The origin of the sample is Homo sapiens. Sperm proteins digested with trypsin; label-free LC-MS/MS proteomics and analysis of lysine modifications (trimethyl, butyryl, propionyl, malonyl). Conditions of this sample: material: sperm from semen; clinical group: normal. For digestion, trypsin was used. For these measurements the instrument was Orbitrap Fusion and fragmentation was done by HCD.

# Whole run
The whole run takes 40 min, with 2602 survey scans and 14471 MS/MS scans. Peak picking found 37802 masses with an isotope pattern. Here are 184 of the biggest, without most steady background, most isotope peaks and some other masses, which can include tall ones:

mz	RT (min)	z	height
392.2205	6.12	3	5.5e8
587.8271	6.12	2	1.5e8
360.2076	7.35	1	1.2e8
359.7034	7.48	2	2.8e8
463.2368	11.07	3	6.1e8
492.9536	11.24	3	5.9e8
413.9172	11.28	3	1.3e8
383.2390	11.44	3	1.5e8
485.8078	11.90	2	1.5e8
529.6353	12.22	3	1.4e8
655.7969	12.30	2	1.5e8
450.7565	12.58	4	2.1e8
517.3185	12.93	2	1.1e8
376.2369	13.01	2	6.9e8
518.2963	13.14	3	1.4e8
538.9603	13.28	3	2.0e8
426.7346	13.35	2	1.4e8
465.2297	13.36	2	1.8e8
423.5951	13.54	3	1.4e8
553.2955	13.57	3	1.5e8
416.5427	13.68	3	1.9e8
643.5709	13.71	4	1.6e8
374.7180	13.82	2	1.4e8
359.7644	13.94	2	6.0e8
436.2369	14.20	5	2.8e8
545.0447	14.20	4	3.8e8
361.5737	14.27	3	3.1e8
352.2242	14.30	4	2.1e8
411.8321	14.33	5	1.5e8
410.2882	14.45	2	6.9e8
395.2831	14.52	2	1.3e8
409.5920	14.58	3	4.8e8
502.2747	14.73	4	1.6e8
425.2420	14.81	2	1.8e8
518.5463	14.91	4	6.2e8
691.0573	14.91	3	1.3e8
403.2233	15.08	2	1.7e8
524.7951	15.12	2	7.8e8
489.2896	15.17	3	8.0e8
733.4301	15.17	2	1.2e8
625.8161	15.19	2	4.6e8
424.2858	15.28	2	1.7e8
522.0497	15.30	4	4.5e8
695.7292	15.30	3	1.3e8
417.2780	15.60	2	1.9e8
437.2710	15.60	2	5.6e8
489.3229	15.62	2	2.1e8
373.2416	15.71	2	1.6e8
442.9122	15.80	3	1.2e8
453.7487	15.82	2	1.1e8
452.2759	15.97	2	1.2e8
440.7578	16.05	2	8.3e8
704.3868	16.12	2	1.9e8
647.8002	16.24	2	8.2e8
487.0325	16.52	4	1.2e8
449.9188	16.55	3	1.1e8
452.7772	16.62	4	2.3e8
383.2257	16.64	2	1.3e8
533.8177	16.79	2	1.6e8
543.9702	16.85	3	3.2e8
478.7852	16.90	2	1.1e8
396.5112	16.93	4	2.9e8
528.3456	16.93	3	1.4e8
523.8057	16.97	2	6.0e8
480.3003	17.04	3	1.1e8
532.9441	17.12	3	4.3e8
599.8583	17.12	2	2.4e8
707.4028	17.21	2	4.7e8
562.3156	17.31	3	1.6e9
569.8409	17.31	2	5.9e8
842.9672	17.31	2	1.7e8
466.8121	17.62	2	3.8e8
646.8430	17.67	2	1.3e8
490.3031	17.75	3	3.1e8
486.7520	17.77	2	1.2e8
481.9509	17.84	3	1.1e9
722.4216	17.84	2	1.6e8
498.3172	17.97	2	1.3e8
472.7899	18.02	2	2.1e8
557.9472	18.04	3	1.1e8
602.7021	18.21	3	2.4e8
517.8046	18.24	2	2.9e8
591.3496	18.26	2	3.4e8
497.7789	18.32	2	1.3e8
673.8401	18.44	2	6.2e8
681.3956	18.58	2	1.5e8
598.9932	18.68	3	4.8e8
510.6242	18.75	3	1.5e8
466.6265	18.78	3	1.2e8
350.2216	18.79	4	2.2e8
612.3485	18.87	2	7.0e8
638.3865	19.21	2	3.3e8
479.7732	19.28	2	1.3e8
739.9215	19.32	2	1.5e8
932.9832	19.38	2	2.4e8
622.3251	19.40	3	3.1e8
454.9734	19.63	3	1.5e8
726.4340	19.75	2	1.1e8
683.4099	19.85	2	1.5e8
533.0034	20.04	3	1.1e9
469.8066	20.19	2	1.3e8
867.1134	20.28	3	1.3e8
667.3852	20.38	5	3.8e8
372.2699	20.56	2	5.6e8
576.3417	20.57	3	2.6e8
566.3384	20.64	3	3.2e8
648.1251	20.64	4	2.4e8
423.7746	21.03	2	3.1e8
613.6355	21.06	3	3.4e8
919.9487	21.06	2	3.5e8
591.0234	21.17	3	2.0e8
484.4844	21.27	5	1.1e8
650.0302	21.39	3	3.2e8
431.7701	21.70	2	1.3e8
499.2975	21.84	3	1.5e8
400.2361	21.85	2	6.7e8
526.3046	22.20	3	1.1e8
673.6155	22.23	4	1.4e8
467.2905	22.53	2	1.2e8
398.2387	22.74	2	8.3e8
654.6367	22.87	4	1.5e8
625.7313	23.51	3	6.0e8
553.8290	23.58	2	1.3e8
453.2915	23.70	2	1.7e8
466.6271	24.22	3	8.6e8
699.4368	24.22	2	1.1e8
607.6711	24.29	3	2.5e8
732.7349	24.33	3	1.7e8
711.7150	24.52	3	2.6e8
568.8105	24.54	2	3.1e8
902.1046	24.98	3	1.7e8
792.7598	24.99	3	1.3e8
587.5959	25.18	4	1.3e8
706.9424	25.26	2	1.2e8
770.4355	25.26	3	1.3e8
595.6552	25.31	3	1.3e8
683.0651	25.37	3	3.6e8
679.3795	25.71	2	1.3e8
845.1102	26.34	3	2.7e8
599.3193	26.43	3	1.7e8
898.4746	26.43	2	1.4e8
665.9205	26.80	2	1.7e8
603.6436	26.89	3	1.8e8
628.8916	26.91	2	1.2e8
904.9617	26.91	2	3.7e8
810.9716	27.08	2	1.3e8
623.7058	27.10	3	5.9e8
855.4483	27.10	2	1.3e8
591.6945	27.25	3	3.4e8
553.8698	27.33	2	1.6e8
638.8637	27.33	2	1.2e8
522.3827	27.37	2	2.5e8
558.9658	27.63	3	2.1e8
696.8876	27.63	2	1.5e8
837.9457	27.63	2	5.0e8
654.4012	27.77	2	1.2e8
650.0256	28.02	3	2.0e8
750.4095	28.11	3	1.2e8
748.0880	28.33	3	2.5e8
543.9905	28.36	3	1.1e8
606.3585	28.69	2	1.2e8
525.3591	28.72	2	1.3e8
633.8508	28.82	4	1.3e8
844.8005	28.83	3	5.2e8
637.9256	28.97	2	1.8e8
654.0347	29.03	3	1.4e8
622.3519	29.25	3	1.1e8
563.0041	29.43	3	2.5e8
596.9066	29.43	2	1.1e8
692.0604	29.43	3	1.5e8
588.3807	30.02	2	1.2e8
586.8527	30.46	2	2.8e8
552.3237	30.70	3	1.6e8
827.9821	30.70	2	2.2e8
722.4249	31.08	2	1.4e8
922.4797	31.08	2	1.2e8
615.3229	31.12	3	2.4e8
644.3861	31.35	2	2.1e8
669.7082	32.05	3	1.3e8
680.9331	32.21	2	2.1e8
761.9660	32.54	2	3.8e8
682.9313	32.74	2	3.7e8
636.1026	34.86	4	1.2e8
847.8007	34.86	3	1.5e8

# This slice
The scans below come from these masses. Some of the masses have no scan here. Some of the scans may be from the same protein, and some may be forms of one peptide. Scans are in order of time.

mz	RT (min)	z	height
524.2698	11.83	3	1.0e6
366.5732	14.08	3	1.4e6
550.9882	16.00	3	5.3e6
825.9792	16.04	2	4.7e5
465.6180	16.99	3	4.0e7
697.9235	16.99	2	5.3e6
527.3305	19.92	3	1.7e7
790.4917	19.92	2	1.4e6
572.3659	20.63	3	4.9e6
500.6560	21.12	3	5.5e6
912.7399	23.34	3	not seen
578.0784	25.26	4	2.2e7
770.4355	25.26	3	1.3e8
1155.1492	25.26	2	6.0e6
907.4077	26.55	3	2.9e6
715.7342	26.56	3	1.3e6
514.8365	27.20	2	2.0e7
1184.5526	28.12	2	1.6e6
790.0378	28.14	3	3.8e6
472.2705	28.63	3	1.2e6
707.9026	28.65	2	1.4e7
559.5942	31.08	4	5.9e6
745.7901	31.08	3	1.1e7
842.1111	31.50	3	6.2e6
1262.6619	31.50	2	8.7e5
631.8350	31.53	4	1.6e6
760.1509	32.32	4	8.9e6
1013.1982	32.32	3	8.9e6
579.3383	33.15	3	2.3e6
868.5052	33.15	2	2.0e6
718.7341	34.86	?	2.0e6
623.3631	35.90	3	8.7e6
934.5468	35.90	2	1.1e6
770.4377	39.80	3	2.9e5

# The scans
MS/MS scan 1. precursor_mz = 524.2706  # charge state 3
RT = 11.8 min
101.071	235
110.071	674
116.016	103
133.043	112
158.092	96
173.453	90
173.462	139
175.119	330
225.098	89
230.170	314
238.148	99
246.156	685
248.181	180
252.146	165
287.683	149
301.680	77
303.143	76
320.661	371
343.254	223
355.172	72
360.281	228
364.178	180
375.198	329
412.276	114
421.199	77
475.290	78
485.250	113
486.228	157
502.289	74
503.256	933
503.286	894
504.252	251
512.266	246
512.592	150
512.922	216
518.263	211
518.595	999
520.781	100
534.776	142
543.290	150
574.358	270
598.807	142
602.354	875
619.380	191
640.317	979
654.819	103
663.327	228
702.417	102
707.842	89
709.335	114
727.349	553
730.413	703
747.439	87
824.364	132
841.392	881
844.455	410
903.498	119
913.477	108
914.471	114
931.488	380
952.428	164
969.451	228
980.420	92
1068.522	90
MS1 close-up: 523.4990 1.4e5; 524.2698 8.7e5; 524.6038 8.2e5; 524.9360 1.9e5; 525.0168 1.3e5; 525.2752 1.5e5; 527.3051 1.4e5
Interpreted peaks: 175.12 y1 +R, 246.16 y2 +A, 375.20 y3 +E, 503.26 y4 +Q, 640.32 y5 +H, 320.66 y5++, 727.35 y6 +S, 364.18 y6++, 841.39 y7 +N, 421.20 y7++, 969.45 y8 +Q, 1068.52 y9 +V, 343.25 b1 +(tmt)-L, 503.29 b2 +C(cam), 602.35 b3 +V, 730.41 b4 +Q, 844.46 b5 +N, 931.49 b6 +S, 534.78 b7++ +H, 598.81 b8++ +Q, 663.33 b9++ +E, 158.09 y1-NH3, 485.25 y4-H2O, 486.23 y4-NH3, 709.34 y6-H2O, 355.17 y6-H2O++, 824.36 y7-NH3, 952.43 y8-NH3, 913.48 b6-H2O, 654.82 b9-NH3++, 475.29 a2, 574.36 a3, 702.42 a4, 903.50 a6, 518.26 precursor-H2O+++, 518.60 precursor-NH3+++, 225.10 internal-SH, 101.07 imm Q, 110.07 imm H, 133.04 imm C(cam), 230.17 cleaved tag
Proposed sequence: (tmt)-LC(cam)VQNSHQEAR [99%]

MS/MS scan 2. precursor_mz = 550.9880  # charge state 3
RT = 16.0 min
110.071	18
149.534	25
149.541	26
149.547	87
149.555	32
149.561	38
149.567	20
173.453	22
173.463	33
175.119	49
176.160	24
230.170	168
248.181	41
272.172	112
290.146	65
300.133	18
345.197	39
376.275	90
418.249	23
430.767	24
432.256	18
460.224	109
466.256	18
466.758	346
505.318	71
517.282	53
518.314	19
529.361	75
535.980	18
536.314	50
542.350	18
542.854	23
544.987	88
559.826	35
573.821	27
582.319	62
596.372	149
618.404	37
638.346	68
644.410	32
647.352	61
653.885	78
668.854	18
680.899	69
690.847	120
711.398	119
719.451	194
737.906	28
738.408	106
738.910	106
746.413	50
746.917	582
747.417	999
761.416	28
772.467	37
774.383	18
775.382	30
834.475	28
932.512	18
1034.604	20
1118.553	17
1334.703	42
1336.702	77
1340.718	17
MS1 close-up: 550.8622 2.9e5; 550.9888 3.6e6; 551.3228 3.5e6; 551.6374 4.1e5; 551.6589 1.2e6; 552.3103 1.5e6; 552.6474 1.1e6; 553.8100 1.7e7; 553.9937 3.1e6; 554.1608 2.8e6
Interpreted peaks: 376.28 y1 +K(tmt), 505.32 y2 +E, 618.40 y3 +I, 719.45 y4 +T, 834.48 y5 +D, 596.37 y6++ +K(tmt), 653.89 y7++ +D, 345.20 b1 +(tmt)-D, 460.22 b2 +D, 932.51 b4 +K(tmt)D, 466.76 b4++, 517.28 b5++ +T, 573.82 b6++ +I, 638.35 b7++ +E, 544.99 precursor-H2O+++, 230.17 cleaved tag
Proposed sequence: (tmt)-DDK(tmt)DTIEK(tmt) [99%]

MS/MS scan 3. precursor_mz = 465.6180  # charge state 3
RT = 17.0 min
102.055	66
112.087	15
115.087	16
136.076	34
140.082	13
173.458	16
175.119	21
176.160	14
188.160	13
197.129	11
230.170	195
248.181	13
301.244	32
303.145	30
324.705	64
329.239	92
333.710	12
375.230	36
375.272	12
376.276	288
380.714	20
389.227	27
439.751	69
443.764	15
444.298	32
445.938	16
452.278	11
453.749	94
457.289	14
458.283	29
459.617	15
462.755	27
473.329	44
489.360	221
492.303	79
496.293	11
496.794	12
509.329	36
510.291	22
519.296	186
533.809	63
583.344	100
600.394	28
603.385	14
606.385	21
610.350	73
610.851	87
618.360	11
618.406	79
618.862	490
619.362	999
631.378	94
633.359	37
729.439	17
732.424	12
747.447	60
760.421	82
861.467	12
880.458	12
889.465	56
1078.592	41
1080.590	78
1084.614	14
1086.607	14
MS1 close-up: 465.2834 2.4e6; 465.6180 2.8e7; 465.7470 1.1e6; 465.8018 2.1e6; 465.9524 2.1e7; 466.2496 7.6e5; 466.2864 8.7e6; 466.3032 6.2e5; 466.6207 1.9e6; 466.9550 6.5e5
Interpreted peaks: 376.28 y1 +K(tmt), 489.36 y2 +L, 618.41 y3 +E, 747.45 y4 +E, 452.28 y5++ +R, 533.81 y6++ +Y, 329.24 b1 +(tmt)-V, 492.30 b2 +Y, 324.71 b3++ +R, 389.23 b4++ +E, 453.75 b5++ +E, 510.29 b6++ +L, 600.39 y3-H2O, 729.44 y4-H2O, 443.76 y5-NH3++, 631.38 b3-NH3, 760.42 b4-NH3, 380.71 b4-NH3++, 889.47 b5-NH3, 301.24 a1, 459.62 precursor-H2O+++, 102.06 imm E, 112.09 imm R-NH3, 136.08 imm Y, 230.17 cleaved tag
Proposed sequence: (tmt)-VYREELK(tmt) [99%]

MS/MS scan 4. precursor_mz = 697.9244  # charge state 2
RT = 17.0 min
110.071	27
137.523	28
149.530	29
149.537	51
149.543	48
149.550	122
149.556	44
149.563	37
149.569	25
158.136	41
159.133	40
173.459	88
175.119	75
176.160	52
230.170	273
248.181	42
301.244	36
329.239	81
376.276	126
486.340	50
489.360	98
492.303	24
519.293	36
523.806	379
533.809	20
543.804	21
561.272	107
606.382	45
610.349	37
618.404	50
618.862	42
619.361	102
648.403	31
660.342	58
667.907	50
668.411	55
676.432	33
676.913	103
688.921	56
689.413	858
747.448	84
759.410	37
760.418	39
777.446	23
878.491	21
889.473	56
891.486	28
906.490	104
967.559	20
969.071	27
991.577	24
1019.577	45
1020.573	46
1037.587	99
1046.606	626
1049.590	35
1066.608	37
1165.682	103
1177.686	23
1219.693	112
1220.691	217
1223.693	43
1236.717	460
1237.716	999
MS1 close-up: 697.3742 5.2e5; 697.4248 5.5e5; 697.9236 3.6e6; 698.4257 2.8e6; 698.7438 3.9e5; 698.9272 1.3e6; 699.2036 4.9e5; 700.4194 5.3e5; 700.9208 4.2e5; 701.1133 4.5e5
The same neutral mass as scan 3, at another charge and at about the same time. The peaks in common include scan 3's b1, b2, y1, y2, y3, y4 and y6++.
Interpreted peaks: 376.28 y1 +K(tmt), 489.36 y2 +L, 618.40 y3 +E, 747.45 y4 +E, 1066.61 y6 +YR, 533.81 y6++, 329.24 b1 +(tmt)-V, 492.30 b2 +Y, 648.40 b3 +R, 777.45 b4 +E, 906.49 b5 +E, 1019.58 b6 +L, 1049.59 y6-NH3, 760.42 b4-NH3, 301.24 a1, 878.49 a5, 991.58 a6, 688.92 precursor-H2O++, 689.41 precursor-NH3++, 230.17 cleaved tag, 1020.57 b6 isotope
Proposed sequence: (tmt)-VYREELK(tmt) [99%]

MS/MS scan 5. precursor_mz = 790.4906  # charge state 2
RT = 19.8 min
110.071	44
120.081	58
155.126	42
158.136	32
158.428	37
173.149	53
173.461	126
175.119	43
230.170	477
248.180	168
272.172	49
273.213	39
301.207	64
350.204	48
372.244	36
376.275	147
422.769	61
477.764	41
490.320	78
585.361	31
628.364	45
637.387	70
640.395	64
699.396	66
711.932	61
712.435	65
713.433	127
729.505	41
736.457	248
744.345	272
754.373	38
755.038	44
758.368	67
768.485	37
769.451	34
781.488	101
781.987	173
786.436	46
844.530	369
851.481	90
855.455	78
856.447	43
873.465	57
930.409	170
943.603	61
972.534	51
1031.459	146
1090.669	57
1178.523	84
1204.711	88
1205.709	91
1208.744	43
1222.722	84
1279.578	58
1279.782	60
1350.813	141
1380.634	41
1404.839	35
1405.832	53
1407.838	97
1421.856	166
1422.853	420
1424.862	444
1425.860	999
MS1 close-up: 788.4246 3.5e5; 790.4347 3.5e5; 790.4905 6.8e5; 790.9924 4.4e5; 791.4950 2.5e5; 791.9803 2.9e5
Interpreted peaks: 376.28 y1 +K(tmt), 490.32 y2 +N, 637.39 y3 +F, 736.46 y4 +V, 851.48 y5 +D, 1208.74 y6 +K(tmt), 1279.78 y7 +A, 640.40 y7++, 301.21 b1 +(tmt)-A, 372.24 b2 +A, 729.51 b3 +K(tmt), 844.53 b4 +D, 422.77 b4++, 943.60 b5 +V, 1090.67 b6 +F, 1204.71 b7 +N, 273.21 a1, 781.49 precursor-H2O++, 781.99 precursor-NH3++, 120.08 imm F, 230.17 cleaved tag, 1205.71 b7 isotope
Proposed sequence: (tmt)-AAK(tmt)DVFNK(tmt) [99%]

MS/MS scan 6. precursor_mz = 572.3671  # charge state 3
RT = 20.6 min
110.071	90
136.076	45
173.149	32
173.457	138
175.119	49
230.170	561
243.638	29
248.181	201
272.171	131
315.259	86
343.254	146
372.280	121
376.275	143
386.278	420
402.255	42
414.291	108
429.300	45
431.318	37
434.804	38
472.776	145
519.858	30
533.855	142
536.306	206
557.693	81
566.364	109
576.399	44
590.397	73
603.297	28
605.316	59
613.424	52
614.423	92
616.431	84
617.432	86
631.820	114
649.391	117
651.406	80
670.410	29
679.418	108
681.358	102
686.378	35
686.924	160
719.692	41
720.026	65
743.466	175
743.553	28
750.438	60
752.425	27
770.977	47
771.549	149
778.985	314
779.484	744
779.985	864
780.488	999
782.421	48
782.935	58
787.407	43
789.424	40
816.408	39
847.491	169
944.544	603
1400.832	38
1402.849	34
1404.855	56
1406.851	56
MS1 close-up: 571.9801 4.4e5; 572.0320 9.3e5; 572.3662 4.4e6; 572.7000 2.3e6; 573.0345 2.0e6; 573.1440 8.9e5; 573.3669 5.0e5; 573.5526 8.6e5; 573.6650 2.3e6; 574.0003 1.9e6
Interpreted peaks: 376.28 y1 +K(tmt), 536.31 y2 +C(cam), 649.39 y3 +I, 750.44 y4 +T, 847.49 y5 +P, 944.54 y6 +P, 472.78 y6++, 651.41 y7++ +K(tmt), 686.92 y8++ +A, 343.25 b1 +(tmt)-L, 414.29 b2 +A, 771.55 b3 +K(tmt), 386.28 b3++, 434.80 b4++ +P, 533.86 b6++ +PT, 590.40 b7++ +I, 670.41 b8++ +C(cam), 315.26 a1, 743.55 a3, 566.36 precursor-H2O+++, 230.17 cleaved tag
Proposed sequence: (tmt)-LAK(tmt)PPTIC(cam)K(tmt) [99%]

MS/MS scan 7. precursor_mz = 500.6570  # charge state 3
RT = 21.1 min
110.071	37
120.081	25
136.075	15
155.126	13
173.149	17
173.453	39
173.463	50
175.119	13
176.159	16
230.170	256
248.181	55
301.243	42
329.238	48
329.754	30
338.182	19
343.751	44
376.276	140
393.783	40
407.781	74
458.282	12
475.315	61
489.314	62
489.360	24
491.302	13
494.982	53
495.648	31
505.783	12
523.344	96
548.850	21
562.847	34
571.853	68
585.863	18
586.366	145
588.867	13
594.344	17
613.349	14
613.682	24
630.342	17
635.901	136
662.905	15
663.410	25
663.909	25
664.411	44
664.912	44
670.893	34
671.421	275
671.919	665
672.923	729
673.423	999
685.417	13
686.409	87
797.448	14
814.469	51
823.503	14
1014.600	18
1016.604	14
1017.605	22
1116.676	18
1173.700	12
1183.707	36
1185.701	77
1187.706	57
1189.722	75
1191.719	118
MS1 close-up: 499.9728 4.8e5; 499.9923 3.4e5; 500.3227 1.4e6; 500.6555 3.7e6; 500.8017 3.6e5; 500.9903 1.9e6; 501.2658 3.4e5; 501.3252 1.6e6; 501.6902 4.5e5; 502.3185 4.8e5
Interpreted peaks: 376.28 y1 +K(tmt), 523.34 y2 +F, 686.41 y3 +Y, 814.47 y5 +AG, 343.75 b2++ +(tmt)-K(tmt)V, 407.78 b4++ +AG, 489.31 b5++ +Y, 562.85 b6++ +F, 494.98 precursor-NH3+++, 120.08 imm F, 136.08 imm Y, 230.17 cleaved tag
Proposed sequence: (tmt)-K(tmt)VAGYFK(tmt) [85%]; else (tmt)-VK(tmt)AGYFK(tmt) [5%]

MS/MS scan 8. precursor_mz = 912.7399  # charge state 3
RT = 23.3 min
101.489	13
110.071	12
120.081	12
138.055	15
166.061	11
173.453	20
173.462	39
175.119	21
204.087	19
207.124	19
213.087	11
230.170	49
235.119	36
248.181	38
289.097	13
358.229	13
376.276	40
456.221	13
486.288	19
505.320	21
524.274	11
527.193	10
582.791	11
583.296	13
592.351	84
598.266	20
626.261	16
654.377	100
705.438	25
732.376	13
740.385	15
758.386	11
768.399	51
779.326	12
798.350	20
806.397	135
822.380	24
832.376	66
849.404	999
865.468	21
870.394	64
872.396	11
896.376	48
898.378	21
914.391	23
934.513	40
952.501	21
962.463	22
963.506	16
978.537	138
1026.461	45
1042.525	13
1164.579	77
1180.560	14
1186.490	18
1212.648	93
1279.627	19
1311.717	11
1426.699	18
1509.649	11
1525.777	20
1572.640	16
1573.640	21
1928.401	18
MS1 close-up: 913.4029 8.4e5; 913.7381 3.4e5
Interpreted peaks: 376.28 y1 +K(tmt), 505.32 y2 +E, 592.35 y3 +S, 705.44 y4 +I, 865.47 y5 +C(cam), 952.50 y6 +S, 1164.58 y8 +PD, 582.79 y8++, 524.27 b2 +(tmt)-FM(ox), 798.35 b4 +C(cam)N, 1026.46 b6 +LD, 1186.49 b7 +C(cam), 1572.64 b10 +QEE, 962.46 b6-CH4SO, 120.08 imm F, 230.17 cleaved tag, 583.30 y8++ isotope, 1573.64 b10 isotope
Proposed sequence: (tmt)-FM(ox)C(cam)NLDC(cam)QEEPDSC(cam)ISEK(tmt) [90%]

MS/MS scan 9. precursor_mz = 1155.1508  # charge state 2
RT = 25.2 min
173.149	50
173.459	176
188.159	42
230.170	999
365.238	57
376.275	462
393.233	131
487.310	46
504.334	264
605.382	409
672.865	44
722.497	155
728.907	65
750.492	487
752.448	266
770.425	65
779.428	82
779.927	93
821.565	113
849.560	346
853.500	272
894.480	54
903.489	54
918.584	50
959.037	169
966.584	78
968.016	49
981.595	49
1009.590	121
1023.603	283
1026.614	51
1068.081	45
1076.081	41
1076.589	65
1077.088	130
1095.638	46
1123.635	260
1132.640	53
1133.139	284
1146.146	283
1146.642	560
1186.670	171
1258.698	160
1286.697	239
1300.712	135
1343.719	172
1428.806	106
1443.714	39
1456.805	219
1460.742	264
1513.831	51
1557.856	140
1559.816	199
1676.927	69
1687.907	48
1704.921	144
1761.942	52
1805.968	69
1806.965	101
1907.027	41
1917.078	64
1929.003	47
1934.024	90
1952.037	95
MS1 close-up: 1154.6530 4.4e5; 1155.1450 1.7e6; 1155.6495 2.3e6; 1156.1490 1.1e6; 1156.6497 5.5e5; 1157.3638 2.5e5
Interpreted peaks: 376.28 y1 +K(tmt), 504.33 y2 +Q, 605.38 y3 +T, 752.45 y4 +F, 853.50 y5 +T, 966.58 y6 +L, 1023.60 y7 +G, 1186.67 y8 +Y, 1300.71 y9 +N, 1460.74 y10 +C(cam), 1559.82 y11 +V, 1917.08 y12 +K(tmt), 959.04 y12++, 393.23 b1 +(tmt)-Y, 750.49 b2 +K(tmt), 849.56 b3 +V, 1009.59 b4 +C(cam), 1123.64 b5 +N, 1286.70 b6 +Y, 1343.72 b7 +G, 1456.81 b8 +L, 728.91 b8++, 1557.86 b9 +T, 779.43 b9++, 1704.92 b10 +F, 1805.97 b11 +T, 903.49 b11++, 1934.02 b12 +Q, 487.31 y2-NH3, 1443.71 y10-NH3, 770.43 b9-H2O++, 1687.91 b10-NH3, 894.48 b11-H2O++, 365.24 a1, 722.50 a2, 821.57 a3, 981.60 a4, 1095.64 a5, 1258.70 a6, 1428.81 a8, 1676.93 a10, 1146.15 precursor-H2O++, 1146.64 precursor-NH3++, 230.17 cleaved tag, 779.93 b9++ isotope, 1806.97 b11 isotope
Proposed sequence: (tmt)-YK(tmt)VC(cam)NYGLTFTQK(tmt) [99%]

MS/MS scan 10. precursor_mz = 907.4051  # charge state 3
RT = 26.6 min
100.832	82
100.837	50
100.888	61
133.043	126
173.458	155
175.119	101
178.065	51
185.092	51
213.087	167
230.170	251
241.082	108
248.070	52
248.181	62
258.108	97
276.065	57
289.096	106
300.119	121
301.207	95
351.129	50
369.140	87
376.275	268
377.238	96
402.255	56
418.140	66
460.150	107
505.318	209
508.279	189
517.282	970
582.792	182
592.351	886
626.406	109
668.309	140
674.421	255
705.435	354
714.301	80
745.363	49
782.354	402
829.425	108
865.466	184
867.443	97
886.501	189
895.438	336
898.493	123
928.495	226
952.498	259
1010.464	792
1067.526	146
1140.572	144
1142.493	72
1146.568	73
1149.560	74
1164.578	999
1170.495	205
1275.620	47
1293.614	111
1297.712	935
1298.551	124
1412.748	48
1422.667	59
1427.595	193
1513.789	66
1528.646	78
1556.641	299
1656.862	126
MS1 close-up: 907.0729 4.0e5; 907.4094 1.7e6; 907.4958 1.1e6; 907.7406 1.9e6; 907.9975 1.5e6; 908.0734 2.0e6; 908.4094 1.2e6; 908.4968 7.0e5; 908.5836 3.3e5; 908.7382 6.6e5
Relative to scan 8, this peptide measures about 16.00 Da lighter. Recurring here: scan 8's y1, y2, y3, y4, y5, y6, y8 and y8++. Moved by the same mass: that scan's b2 to 508.28, b4 to 782.35, b6 to 1010.46, b7 to 1170.50, b10 to 1556.64.
Interpreted peaks: 376.28 y1 +K(tmt), 505.32 y2 +E, 592.35 y3 +S, 705.44 y4 +I, 865.47 y5 +C(cam), 952.50 y6 +S, 1067.53 y7 +D, 1164.58 y8 +P, 582.79 y8++, 1293.61 y9 +E, 1422.67 y10 +E, 377.24 b1 +(tmt)-F, 508.28 b2 +M, 668.31 b3 +C(cam), 782.35 b4 +N, 895.44 b5 +L, 1010.46 b6 +D, 1170.50 b7 +C(cam), 1298.55 b8 +Q, 1427.60 b9 +E, 1556.64 b10 +E, 1146.57 y8-H2O, 1275.62 y9-H2O, 867.44 a5, 1142.49 a7, 1528.65 a10, 185.09 internal-PD-CO, 213.09 internal-PD, 248.07 internal-SC(cam), 258.11 internal-QE, 276.07 internal-DC(cam), 289.10 internal-C(cam)Q, 300.12 internal-PDS, 418.14 internal-C(cam)QE, 460.15 internal-PDSC(cam), 133.04 imm C(cam), 230.17 cleaved tag
Proposed sequence: (tmt)-FMC(cam)NLDC(cam)QEEPDSC(cam)ISEK(tmt) [99%]
Probably mixed in: (tmt)-ATDPSQVPDVISSIR, charge 2, m/z 907.49; its peaks: 175.12 y1, 402.26 b2, 517.28 b3, 674.42 y6, 829.43 b6, 886.50 y8, 928.50 b7, 1140.57 b9, 1297.71 y12, 1412.75 y13, 1513.79 y14

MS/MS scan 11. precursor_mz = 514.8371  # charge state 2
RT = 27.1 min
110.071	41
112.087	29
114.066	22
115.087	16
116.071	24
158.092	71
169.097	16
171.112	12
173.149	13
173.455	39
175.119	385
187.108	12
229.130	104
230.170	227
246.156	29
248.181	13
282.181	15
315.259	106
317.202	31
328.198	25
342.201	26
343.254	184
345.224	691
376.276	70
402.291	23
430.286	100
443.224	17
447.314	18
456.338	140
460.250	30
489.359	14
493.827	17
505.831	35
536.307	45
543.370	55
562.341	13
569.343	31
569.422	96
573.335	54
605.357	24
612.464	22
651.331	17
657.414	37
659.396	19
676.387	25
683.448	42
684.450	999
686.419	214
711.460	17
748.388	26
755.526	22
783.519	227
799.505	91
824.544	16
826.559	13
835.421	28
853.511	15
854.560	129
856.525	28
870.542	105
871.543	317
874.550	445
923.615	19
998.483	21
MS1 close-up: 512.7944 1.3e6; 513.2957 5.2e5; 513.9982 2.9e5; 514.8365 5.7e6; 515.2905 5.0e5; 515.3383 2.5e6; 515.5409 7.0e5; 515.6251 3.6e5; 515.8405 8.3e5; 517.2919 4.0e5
Interpreted peaks: 175.12 y1 +R, 246.16 y2 +A, 345.22 y3 +V, 460.25 y4 +D, 573.34 y5 +L, 686.42 y6 +L, 343.25 b1 +(tmt)-I, 456.34 b2 +L, 569.42 b3 +L, 684.45 b4 +D, 783.52 b5 +V, 854.56 b6 +A, 158.09 y1-NH3, 229.13 y2-NH3, 328.20 y3-NH3, 443.22 y4-NH3, 315.26 a1, 755.53 a5, 826.56 a6, 505.83 precursor-H2O++, 171.11 internal-VA, 342.20 internal-LLD, 112.09 imm R-NH3, 230.17 cleaved tag
Proposed sequence: (tmt)-ILLDVAR [99%]
Probably mixed in: (tmt)-SIIPAIVHYSPDC(cam)K(tmt), charge 4, m/z 515.29; its peaks: 376.28 y1, 430.29 b2, 536.31 y2, 543.37 b3, 651.33 y3, 711.46 b5, 748.39 y4, 824.54 b6, 835.42 y5, 923.62 b7, 998.48 y6

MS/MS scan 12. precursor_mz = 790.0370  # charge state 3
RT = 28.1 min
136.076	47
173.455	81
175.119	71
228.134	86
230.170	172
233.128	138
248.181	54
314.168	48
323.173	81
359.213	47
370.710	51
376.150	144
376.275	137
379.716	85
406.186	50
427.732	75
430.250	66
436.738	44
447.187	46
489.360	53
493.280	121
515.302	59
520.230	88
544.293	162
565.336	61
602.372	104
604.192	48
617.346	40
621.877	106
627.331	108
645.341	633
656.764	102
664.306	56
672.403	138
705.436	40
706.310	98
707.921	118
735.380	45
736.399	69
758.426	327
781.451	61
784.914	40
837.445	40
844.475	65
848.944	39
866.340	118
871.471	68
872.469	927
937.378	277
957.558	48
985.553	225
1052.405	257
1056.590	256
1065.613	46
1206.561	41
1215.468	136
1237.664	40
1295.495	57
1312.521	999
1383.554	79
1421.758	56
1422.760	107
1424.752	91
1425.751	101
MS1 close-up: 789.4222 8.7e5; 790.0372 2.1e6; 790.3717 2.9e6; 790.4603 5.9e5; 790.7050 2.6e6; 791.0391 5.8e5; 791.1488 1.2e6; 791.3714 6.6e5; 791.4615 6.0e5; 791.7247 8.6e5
Interpreted peaks: 175.12 y1 +R, 406.19 y3 +AC(cam), 520.23 y4 +N, 706.31 y5 +W, 866.34 y6 +C(cam), 937.38 y7 +A, 1052.41 y8 +D, 1215.47 y9 +Y, 1312.52 y10 +P, 656.76 y10++, 1383.55 y11 +A, 359.21 b1 +(tmt)-E, 430.25 b2 +A, 544.29 b3 +N, 645.34 b4 +T, 758.43 b5 +L, 872.47 b6 +N, 985.55 b7 +L, 1056.59 b8 +A, 1295.50 y10-NH3, 627.33 b4-H2O, 617.35 a4, 844.48 a6, 957.56 a7, 228.13 internal-LN, 376.15 internal-PYD, 447.19 internal-APYD, 136.08 imm Y, 230.17 cleaved tag
Proposed sequence: (tmt)-EANTLNLAPYDAC(cam)WNAC(cam)R [99%]

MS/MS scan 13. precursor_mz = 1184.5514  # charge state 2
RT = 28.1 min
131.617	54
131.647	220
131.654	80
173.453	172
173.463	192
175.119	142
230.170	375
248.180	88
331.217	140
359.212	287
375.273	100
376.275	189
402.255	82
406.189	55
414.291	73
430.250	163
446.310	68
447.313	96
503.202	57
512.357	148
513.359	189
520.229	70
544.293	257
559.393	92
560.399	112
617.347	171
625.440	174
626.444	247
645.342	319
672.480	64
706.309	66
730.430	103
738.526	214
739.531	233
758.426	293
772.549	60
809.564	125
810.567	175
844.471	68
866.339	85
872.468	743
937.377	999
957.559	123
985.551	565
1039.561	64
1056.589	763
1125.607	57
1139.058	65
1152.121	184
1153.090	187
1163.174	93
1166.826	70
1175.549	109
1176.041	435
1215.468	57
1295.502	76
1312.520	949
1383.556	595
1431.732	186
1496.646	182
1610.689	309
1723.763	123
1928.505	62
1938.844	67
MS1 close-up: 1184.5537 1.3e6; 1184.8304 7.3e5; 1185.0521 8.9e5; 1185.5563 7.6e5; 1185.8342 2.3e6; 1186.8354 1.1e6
The same neutral mass as scan 12, in a different charge state and at about the same time. Recurring here: that scan's y3, y4, y5, y6, y7, y9, y10 and y11.
Interpreted peaks: 175.12 y1 +R, 406.19 y3 +AC(cam), 520.23 y4 +N, 706.31 y5 +W, 866.34 y6 +C(cam), 937.38 y7 +A, 1215.47 y9 +YD, 1312.52 y10 +P, 1383.56 y11 +A, 1496.65 y12 +L, 1610.69 y13 +N, 1723.76 y14 +L, 1938.84 y16 +NT, 359.21 b1 +(tmt)-E, 430.25 b2 +A, 544.29 b3 +N, 645.34 b4 +T, 758.43 b5 +L, 872.47 b6 +N, 985.55 b7 +L, 1056.59 b8 +A, 1431.73 b11 +PYD, 503.20 y4-NH3, 1295.50 y10-NH3, 1039.56 b8-NH3, 331.22 a1, 402.26 a2, 617.35 a4, 730.43 a5, 844.47 a6, 957.56 a7, 1175.55 precursor-H2O++, 1176.04 precursor-NH3++, 230.17 cleaved tag
Proposed sequence: (tmt)-EANTLNLAPYDAC(cam)WNAC(cam)R [99%]

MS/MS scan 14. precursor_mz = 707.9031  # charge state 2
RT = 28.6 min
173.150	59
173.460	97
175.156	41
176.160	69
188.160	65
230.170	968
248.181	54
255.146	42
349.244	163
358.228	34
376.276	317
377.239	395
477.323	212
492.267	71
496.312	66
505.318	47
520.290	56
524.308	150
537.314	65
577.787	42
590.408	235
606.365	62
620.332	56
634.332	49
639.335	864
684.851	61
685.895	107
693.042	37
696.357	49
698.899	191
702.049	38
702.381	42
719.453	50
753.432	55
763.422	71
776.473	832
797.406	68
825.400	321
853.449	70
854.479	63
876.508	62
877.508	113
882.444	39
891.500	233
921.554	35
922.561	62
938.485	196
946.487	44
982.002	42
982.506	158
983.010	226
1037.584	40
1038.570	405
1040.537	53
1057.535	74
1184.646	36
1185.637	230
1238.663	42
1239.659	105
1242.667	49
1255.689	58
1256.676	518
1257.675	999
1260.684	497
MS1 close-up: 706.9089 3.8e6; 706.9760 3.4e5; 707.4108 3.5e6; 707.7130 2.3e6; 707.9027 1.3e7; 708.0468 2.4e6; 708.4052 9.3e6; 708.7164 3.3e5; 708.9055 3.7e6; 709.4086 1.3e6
Interpreted peaks: 376.28 y1 +K(tmt), 477.32 y2 +T, 590.41 y3 +L, 719.45 y4 +E, 776.47 y5 +G, 891.50 y6 +D, 1038.57 y7 +F, 377.24 b1 +(tmt)-F, 524.31 b2 +F, 639.34 b3 +D, 696.36 b4 +G, 825.40 b5 +E, 938.49 b6 +L, 349.24 a1, 496.31 a2, 797.41 a5, 698.90 precursor-H2O++, 230.17 cleaved tag
Proposed sequence: (tmt)-FFDGELTK(tmt) [99%]
Probably mixed in: (tmt)-FDLTGIPPAPR, charge 2, m/z 706.91; its peaks: 492.27 b2, 537.31 y5, 763.42 b5, 876.51 b6, 921.55 y9

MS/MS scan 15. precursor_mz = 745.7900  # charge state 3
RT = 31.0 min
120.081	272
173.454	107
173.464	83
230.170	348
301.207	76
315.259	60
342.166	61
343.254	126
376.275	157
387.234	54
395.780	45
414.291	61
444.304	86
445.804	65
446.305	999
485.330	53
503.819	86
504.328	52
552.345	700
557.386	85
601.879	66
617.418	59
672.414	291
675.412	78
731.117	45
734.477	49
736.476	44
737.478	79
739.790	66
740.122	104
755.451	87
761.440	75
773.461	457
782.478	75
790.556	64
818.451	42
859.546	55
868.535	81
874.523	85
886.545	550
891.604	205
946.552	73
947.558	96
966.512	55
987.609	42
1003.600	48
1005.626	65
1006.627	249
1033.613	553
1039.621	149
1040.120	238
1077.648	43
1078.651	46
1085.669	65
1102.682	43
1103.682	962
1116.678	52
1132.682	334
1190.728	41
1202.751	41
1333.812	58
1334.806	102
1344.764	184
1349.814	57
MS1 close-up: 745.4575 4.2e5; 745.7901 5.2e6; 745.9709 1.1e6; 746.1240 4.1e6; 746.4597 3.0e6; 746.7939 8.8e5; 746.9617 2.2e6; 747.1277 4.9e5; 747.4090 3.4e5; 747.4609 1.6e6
Interpreted peaks: 376.28 y1 +K(tmt), 790.56 y3 +GK(tmt), 395.78 y3++, 891.60 y4 +T, 446.31 y4++, 1006.63 y5 +N(deam), 503.82 y5++, 1103.68 y6 +P, 552.35 y6++, 1202.75 y7 +V, 601.88 y7++, 1349.81 y8 +F, 675.41 y8++, 782.48 y10++ +TI, 343.25 b1 +(tmt)-L, 444.30 b2 +T, 557.39 b3 +L, 672.41 b4 +D, 773.46 b5 +T, 886.55 b6 +I, 1033.61 b7 +F, 1132.68 b8 +V, 1344.76 b10 +PN(deam), 1085.67 y6-H2O, 755.45 b5-H2O, 868.54 b6-H2O, 315.26 a1, 739.79 precursor-H2O+++, 120.08 imm F, 230.17 cleaved tag, 740.12 precursor-H2O+++ isotope
Proposed sequence: (tmt)-LTLDTIFVPN(deam)TGK(tmt)K(tmt) [99%]

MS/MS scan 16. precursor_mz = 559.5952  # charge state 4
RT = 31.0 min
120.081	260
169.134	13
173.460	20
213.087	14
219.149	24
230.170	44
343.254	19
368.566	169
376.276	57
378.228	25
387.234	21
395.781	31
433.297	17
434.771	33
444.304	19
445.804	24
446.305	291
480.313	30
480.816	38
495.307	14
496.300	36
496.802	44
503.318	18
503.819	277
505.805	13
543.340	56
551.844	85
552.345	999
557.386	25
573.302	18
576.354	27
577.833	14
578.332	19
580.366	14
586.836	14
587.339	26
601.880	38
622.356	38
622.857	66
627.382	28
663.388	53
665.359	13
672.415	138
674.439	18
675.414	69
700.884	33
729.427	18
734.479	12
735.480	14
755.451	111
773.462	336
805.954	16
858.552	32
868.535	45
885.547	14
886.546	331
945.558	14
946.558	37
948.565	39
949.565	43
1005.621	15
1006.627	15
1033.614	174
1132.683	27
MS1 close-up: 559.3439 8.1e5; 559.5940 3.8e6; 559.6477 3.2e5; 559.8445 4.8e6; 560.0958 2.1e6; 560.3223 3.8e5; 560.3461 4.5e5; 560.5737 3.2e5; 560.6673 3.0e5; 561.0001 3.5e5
The same neutral mass as scan 15, at another charge and at about the same time. Recurring here: that scan's y1, y3++, y4++, y5, y5++, y6++, y7++ and y8++.
Interpreted peaks: 376.28 y1 +K(tmt), 395.78 y3++ +GK(tmt), 446.31 y4++ +T, 1006.63 y5 +N(deam), 503.82 y5++, 552.35 y6++ +P, 368.57 y6+++, 601.88 y7++ +V, 675.41 y8++ +F, 343.25 b1 +(tmt)-L, 444.30 b2 +T, 557.39 b3 +L, 672.42 b4 +D, 773.46 b5 +T, 886.55 b6 +I, 1033.61 b7 +F, 1132.68 b8 +V, 495.31 y5-NH3++, 543.34 y6-H2O++, 755.45 b5-H2O, 868.54 b6-H2O, 858.55 a6, 1005.62 a7, 213.09 internal-PN(deam), 120.08 imm F, 230.17 cleaved tag
Proposed sequence: (tmt)-LTLDTIFVPN(deam)TGK(tmt)K(tmt) [98%]

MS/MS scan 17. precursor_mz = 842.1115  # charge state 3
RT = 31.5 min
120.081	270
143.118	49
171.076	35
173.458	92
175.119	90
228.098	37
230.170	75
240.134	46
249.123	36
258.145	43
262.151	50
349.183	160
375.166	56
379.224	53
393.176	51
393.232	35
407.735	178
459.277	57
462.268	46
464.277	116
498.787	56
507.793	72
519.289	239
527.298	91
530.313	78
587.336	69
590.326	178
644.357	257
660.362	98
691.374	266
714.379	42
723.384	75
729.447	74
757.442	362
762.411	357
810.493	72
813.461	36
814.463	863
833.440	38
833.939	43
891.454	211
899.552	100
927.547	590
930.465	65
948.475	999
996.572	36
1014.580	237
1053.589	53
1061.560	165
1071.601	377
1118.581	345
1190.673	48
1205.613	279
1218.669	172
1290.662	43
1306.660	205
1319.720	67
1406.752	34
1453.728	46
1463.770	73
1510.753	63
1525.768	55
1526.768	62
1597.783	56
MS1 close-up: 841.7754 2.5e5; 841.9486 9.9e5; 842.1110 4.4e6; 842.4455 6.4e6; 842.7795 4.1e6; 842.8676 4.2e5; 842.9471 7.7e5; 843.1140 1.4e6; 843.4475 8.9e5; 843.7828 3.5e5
Interpreted peaks: 175.12 y1 +R, 262.15 y2 +S, 349.18 y3 +S, 462.27 y4 +L, 519.29 y5 +G, 590.33 y6 +A, 691.37 y7 +T, 762.41 y8 +A, 891.45 y9 +E, 948.48 y10 +G, 1061.56 y11 +L, 1118.58 y12 +G, 1205.61 y13 +S, 1306.66 y14 +T, 1453.73 y15 +F, 1510.75 y16 +G, 1597.78 y17 +S, 459.28 b2 +(tmt)-TQ, 530.31 b3 +A, 587.34 b4 +G, 644.36 b5 +G, 757.44 b6 +L, 814.46 b7 +G, 927.55 b8 +I, 1014.58 b9 +S, 1071.60 b10 +G, 1218.67 b11 +F, 1319.72 b12 +T, 1406.75 b13 +S, 1463.77 b14 +G, 930.47 y10-H2O, 996.57 b9-H2O, 1053.59 b10-H2O, 729.45 a6, 899.55 a8, 1190.67 a11, 240.13 internal-GIS-H2O, 249.12 internal-FT, 258.15 internal-GIS, 393.18 internal-SGFT, 120.08 imm F, 230.17 cleaved tag
Proposed sequence: (tmt)-TQAGGLGISGFTSGLGEATAGLSSR [99%]

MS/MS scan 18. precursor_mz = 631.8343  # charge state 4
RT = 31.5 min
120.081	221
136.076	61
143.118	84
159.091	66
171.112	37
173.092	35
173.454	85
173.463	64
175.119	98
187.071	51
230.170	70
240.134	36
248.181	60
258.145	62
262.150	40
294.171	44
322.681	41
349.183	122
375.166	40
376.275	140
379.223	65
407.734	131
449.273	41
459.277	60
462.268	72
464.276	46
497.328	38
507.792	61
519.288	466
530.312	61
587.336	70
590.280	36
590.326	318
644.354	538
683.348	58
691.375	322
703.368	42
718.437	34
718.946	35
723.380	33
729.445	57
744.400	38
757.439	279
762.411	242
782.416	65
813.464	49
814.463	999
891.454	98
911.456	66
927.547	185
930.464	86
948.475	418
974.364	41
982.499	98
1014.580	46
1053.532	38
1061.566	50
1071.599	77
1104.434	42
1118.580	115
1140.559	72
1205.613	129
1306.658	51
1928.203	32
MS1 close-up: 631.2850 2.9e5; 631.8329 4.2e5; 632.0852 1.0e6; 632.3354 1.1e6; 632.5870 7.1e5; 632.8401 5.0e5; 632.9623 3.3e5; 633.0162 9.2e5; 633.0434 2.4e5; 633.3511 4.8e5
Same neutral mass as scan 17, in a different charge state and at about the same time. Recurring here: that scan's y7, y8, y9, y10, y11, y12, y13 and y14.
Interpreted peaks: 175.12 y1 +R, 262.15 y2 +S, 349.18 y3 +S, 462.27 y4 +L, 519.29 y5 +G, 590.33 y6 +A, 691.38 y7 +T, 762.41 y8 +A, 891.45 y9 +E, 948.48 y10 +G, 1061.57 y11 +L, 1118.58 y12 +G, 1205.61 y13 +S, 1306.66 y14 +T, 459.28 b2 +(tmt)-TQ, 530.31 b3 +A, 587.34 b4 +G, 644.35 b5 +G, 757.44 b6 +L, 814.46 b7 +G, 927.55 b8 +I, 1014.58 b9 +S, 1071.60 b10 +G, 744.40 y8-H2O, 930.46 y10-H2O, 729.45 a6, 143.12 internal-GL-CO, 171.11 internal-GL, 173.09 internal-AT, 187.07 internal-GE, 240.13 internal-GIS-H2O, 258.15 internal-GIS, 120.08 imm F, 230.17 cleaved tag
Proposed sequence: (tmt)-TQAGGLGISGFTSGLGEATAGLSSR [99%]

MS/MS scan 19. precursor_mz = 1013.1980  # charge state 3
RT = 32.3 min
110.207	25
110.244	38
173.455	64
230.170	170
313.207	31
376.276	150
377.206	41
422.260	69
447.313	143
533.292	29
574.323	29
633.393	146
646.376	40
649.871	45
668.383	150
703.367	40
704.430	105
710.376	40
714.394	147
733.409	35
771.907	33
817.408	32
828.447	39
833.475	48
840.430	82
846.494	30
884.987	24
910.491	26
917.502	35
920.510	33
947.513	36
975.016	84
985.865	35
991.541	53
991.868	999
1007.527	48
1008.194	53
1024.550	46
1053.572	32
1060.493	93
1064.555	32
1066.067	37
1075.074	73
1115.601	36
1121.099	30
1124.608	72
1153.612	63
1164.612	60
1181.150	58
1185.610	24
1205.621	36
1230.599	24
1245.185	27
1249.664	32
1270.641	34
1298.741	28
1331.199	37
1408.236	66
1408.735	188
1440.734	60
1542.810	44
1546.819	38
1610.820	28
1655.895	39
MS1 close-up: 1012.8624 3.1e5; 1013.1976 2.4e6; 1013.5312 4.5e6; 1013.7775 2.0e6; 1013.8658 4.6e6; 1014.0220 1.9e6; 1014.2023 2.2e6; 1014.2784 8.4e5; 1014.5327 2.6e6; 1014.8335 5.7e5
Interpreted peaks: 376.28 y1 +K(tmt), 668.38 y3 +YE, 840.43 y5 +GD, 1298.74 y7 +TK(tmt), 649.87 y7++, 714.39 y8++ +E, 1542.81 y9 +D, 771.91 y9++, 1655.90 y10 +L, 828.45 y10++, 884.99 y11++ +I, 920.51 y12++ +A, 1064.56 y14++ +C(cam)Q, 1121.10 y15++ +L, 1164.61 y16++ +S, 1249.66 y18++ +GI, 1331.20 y19++ +Y, 377.21 b1 +(tmt)-M(ox), 710.38 b4 +YGI, 910.49 b6 +SL, 1610.82 b12, 1185.61 b17++, 533.29 b3-CH4SO, 646.38 b4-CH4SO, 733.41 b5-CH4SO, 846.49 b6-CH4SO, 1205.62 b9-CH4SO, 1546.82 b12-CH4SO, 991.87 precursor-CH4SO+++, 1007.53 precursor-NH3+++, 230.17 cleaved tag
Proposed sequence: (tmt)-M(ox)YGISLC(cam)QAILDETK(tmt)GDYEK(tmt) [99%]

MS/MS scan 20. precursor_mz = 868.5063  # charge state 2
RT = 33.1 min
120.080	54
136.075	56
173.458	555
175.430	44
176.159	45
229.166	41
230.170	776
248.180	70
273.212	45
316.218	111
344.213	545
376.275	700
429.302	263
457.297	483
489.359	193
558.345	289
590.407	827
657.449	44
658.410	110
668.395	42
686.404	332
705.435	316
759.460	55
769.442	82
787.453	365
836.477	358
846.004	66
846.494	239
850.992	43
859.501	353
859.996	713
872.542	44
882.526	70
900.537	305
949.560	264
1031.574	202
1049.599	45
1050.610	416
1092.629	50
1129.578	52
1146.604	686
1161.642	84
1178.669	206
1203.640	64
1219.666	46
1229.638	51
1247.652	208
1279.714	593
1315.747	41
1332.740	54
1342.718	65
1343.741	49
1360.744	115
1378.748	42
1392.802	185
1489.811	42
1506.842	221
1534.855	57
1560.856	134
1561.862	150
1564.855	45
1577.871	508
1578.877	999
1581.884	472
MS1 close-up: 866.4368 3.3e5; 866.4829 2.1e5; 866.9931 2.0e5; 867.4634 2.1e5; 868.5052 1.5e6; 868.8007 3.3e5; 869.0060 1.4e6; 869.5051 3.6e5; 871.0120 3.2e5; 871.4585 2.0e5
Interpreted peaks: 376.28 y1 +K(tmt), 489.36 y2 +L, 590.41 y3 +T, 705.44 y4 +D, 836.48 y5 +M, 949.56 y6 +L, 1050.61 y7 +T, 1178.67 y8 +Q, 1279.71 y9 +T, 1392.80 y10 +I, 344.21 b1 +(tmt)-N, 457.30 b2 +I, 558.35 b3 +T, 686.40 b4 +Q, 787.45 b5 +T, 900.54 b6 +L, 1031.57 b7 +M, 1146.60 b8 +D, 1247.65 b9 +T, 1360.74 b10 +L, 1161.64 y8-NH3, 668.40 b4-H2O, 769.44 b5-H2O, 882.53 b6-H2O, 1129.58 b8-NH3, 1229.64 b9-H2O, 1342.72 b10-H2O, 316.22 a1, 429.30 a2, 658.41 a4, 759.46 a5, 872.54 a6, 1332.74 a10, 859.50 precursor-H2O++, 860.00 precursor-NH3++, 230.17 cleaved tag
Proposed sequence: (tmt)-NITQTLMDTLK(tmt) [99%]

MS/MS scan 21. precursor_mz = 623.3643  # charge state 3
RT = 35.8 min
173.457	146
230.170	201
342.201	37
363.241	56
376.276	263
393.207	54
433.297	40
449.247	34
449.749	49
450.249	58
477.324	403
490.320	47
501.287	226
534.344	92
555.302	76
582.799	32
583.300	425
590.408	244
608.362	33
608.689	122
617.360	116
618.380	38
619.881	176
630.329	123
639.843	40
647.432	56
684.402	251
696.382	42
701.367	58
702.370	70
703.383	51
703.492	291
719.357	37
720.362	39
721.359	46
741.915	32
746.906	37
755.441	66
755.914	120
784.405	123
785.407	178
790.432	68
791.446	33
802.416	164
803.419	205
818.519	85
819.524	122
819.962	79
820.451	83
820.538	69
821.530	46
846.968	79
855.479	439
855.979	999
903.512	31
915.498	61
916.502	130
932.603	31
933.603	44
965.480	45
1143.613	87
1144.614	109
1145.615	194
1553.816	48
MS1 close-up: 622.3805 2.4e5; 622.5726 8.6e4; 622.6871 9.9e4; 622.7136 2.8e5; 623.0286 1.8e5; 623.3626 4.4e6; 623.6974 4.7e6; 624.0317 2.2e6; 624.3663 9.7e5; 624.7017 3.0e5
Interpreted peaks: 376.28 y1 +K(tmt), 477.32 y2 +T, 590.41 y3 +L, 703.49 y4 +I, 619.88 y9++, 684.40 y10++ +E, 741.92 y11++ +D, 791.45 y12++ +V, 501.29 b3 +(tmt)-GVD, 630.33 b4 +E, 701.37 b5 +A, 802.42 b6 +T, 915.50 b7 +I, 784.41 b6-H2O, 617.36 precursor-H2O+++, 230.17 cleaved tag
Proposed sequence: (tmt)-GVDEATIIDILTK(tmt) with a sodium ion in place of a proton (+21.982 Da) (unlocalised) [90%]

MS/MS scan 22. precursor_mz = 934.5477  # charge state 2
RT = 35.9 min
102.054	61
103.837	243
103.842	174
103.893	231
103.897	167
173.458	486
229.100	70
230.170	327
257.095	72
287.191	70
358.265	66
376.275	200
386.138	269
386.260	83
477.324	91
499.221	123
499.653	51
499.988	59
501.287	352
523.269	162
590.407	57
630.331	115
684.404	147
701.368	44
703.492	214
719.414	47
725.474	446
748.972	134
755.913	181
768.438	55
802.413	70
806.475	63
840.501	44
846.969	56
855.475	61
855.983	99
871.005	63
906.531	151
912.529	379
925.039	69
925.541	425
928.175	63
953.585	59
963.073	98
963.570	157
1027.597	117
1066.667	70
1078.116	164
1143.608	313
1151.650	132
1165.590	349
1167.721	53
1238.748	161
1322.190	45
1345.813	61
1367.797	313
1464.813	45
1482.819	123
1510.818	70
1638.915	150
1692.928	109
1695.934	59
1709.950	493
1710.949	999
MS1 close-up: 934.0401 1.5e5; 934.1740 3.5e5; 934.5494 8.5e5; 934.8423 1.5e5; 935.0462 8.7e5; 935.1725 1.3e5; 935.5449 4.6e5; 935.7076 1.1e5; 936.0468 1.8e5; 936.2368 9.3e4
The same neutral mass as scan 21, at another charge and at about the same time. Recurring here: scan 21's b4, b5, b6, y1, y2, y3, y4 and y10++.
Interpreted peaks: 376.28 y1 +K(tmt), 477.32 y2 +T, 590.41 y3 +L, 703.49 y4 +I, 840.50 y5 +D(na), 953.59 y6 +I, 1066.67 y7 +I, 1167.72 y8 +T, 1238.75 y9 +A, 1367.80 y10 +E, 684.40 y10++, 1482.82 y11 +D, 287.19 b1 +(tmt)-G, 386.26 b2 +V, 501.29 b3 +D, 630.33 b4 +E, 701.37 b5 +A, 802.41 b6 +T, 1165.59 b9 +IID(na), 1464.81 y11-H2O, 358.27 a2, 925.54 precursor-H2O++, 102.05 imm E, 230.17 cleaved tag
Proposed sequence: (tmt)-GVDEATIIDILTK(tmt) with a sodium ion in place of a proton (+21.982 Da); the site is not settled [90%]

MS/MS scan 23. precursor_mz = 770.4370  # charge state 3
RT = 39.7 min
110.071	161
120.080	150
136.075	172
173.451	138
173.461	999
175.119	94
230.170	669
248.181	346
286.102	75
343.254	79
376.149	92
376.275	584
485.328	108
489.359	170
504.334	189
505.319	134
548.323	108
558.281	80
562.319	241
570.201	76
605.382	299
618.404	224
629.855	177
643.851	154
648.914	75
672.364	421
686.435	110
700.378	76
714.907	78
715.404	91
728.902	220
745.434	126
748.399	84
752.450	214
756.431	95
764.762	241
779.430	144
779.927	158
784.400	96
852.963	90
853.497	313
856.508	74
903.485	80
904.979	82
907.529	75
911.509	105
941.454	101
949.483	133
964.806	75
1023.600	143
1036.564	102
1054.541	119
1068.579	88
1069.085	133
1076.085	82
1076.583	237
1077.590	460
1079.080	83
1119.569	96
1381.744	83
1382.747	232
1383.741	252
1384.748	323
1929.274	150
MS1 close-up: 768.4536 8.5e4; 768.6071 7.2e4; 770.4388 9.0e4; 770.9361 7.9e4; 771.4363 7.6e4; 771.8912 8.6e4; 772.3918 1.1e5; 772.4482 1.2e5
Same neutral mass as scan 9, in a different charge state, but 14 min later. Shared peaks include scan 9's b9++, b11++, y1, y2, y3, y4, y5 and y7.
Interpreted peaks: 376.28 y1 +K(tmt), 504.33 y2 +Q, 605.38 y3 +T, 752.45 y4 +F, 853.50 y5 +T, 1023.60 y7 +GL, 562.32 b5++, 643.85 b6++ +Y, 672.36 b7++ +G, 728.90 b8++ +L, 779.43 b9++ +T, 852.96 b10++ +F, 903.49 b11++ +T, 764.76 precursor-NH3+++, 120.08 imm F, 136.08 imm Y, 230.17 cleaved tag, 779.93 b9++ isotope
Proposed sequence: (tmt)-YK(tmt)VC(cam)NYGLTFTQK(tmt) [99%]

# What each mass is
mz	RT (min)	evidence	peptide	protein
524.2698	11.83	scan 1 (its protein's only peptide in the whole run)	(tmt)-LC(cam)VQNSHQEAR	CSTF2T (rests on one peptide)
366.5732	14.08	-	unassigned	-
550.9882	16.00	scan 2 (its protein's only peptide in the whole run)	(tmt)-DDK(tmt)DTIEK(tmt)	RAC1 (or a close relative) (rests on one peptide)
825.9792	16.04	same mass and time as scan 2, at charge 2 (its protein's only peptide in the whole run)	(tmt)-DDK(tmt)DTIEK(tmt)	RAC1 (or a close relative) (rests on one peptide)
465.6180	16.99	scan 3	(tmt)-VYREELK(tmt)	ANXA1
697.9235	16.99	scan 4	(tmt)-VYREELK(tmt)	ANXA1
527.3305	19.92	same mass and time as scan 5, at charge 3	(tmt)-AAK(tmt)DVFNK(tmt)	VDAC3
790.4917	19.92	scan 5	(tmt)-AAK(tmt)DVFNK(tmt)	VDAC3
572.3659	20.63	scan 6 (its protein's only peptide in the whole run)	(tmt)-LAK(tmt)PPTIC(cam)K(tmt)	ENO4 (rests on one peptide)
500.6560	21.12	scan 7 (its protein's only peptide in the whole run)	(tmt)-K(tmt)VAGYFK(tmt)	SAMD9 (rests on one peptide)
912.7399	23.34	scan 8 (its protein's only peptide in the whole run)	(tmt)-FM(ox)C(cam)NLDC(cam)QEEPDSC(cam)ISEK(tmt)	GLA (rests on one peptide)
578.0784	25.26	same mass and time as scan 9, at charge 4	(tmt)-YK(tmt)VC(cam)NYGLTFTQK(tmt)	VDAC3
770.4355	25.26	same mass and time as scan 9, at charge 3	(tmt)-YK(tmt)VC(cam)NYGLTFTQK(tmt)	VDAC3
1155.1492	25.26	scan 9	(tmt)-YK(tmt)VC(cam)NYGLTFTQK(tmt)	VDAC3
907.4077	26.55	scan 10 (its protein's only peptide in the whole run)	(tmt)-FMC(cam)NLDC(cam)QEEPDSC(cam)ISEK(tmt)	GLA (rests on one peptide)
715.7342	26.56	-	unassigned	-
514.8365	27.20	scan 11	(tmt)-ILLDVAR	RAB3GAP2 (or a close relative)
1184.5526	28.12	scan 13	(tmt)-EANTLNLAPYDAC(cam)WNAC(cam)R	EIF2B3
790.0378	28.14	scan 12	(tmt)-EANTLNLAPYDAC(cam)WNAC(cam)R	EIF2B3
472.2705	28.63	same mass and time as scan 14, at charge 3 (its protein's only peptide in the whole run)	(tmt)-FFDGELTK(tmt)	GNPDA1 (rests on one peptide)
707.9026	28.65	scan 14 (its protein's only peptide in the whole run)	(tmt)-FFDGELTK(tmt)	GNPDA1 (rests on one peptide)
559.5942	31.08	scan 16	(tmt)-LTLDTIFVPN(deam)TGK(tmt)K(tmt)	VDAC3
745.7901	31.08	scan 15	(tmt)-LTLDTIFVPN(deam)TGK(tmt)K(tmt)	VDAC3
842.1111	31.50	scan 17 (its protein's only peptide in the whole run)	(tmt)-TQAGGLGISGFTSGLGEATAGLSSR	SPATC1 (rests on one peptide)
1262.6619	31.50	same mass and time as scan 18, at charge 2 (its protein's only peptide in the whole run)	(tmt)-TQAGGLGISGFTSGLGEATAGLSSR	SPATC1 (rests on one peptide)
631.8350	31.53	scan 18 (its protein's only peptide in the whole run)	(tmt)-TQAGGLGISGFTSGLGEATAGLSSR	SPATC1 (rests on one peptide)
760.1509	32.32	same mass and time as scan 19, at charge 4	(tmt)-M(ox)YGISLC(cam)QAILDETK(tmt)GDYEK(tmt)	ANXA1
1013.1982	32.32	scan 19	(tmt)-M(ox)YGISLC(cam)QAILDETK(tmt)GDYEK(tmt)	ANXA1
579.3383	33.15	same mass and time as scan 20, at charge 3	(tmt)-NITQTLMDTLK(tmt)	RAB3GAP2
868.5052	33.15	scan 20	(tmt)-NITQTLMDTLK(tmt)	RAB3GAP2
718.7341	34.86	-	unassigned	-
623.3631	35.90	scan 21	(tmt)-GVDEATIIDILTK(tmt) and a sodium ion in place of a proton (+21.982 Da), position not fixed by the fragments	ANXA1
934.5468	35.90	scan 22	(tmt)-GVDEATIIDILTK(tmt) with a sodium ion in place of a proton (+21.982 Da); the site is not settled	ANXA1
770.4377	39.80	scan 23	(tmt)-YK(tmt)VC(cam)NYGLTFTQK(tmt)	VDAC3

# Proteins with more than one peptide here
- Scans 3, 4, 19, 21 and 22: 3 peptides of Annexin A1 (ANXA1, P04083). These scans cover residues 59-71, 155-161 and 318-337 of its 346 residues.
- Scans 5, 9, 15, 16 and 23: 3 peptides of Non-selective voltage-gated ion channel VDAC3 (VDAC3, Q9Y277). These scans cover residues 13-20, 62-74 and 97-110 of its 283 residues.
- Scans 11 and 20: 2 peptides of Rab3 GTPase-activating protein non-catalytic subunit (RAB3GAP2, Q9H2M9). These scans cover residues 409-415 and 611-621 of its 1393 residues. 1 of the peptides could also come from a close relative.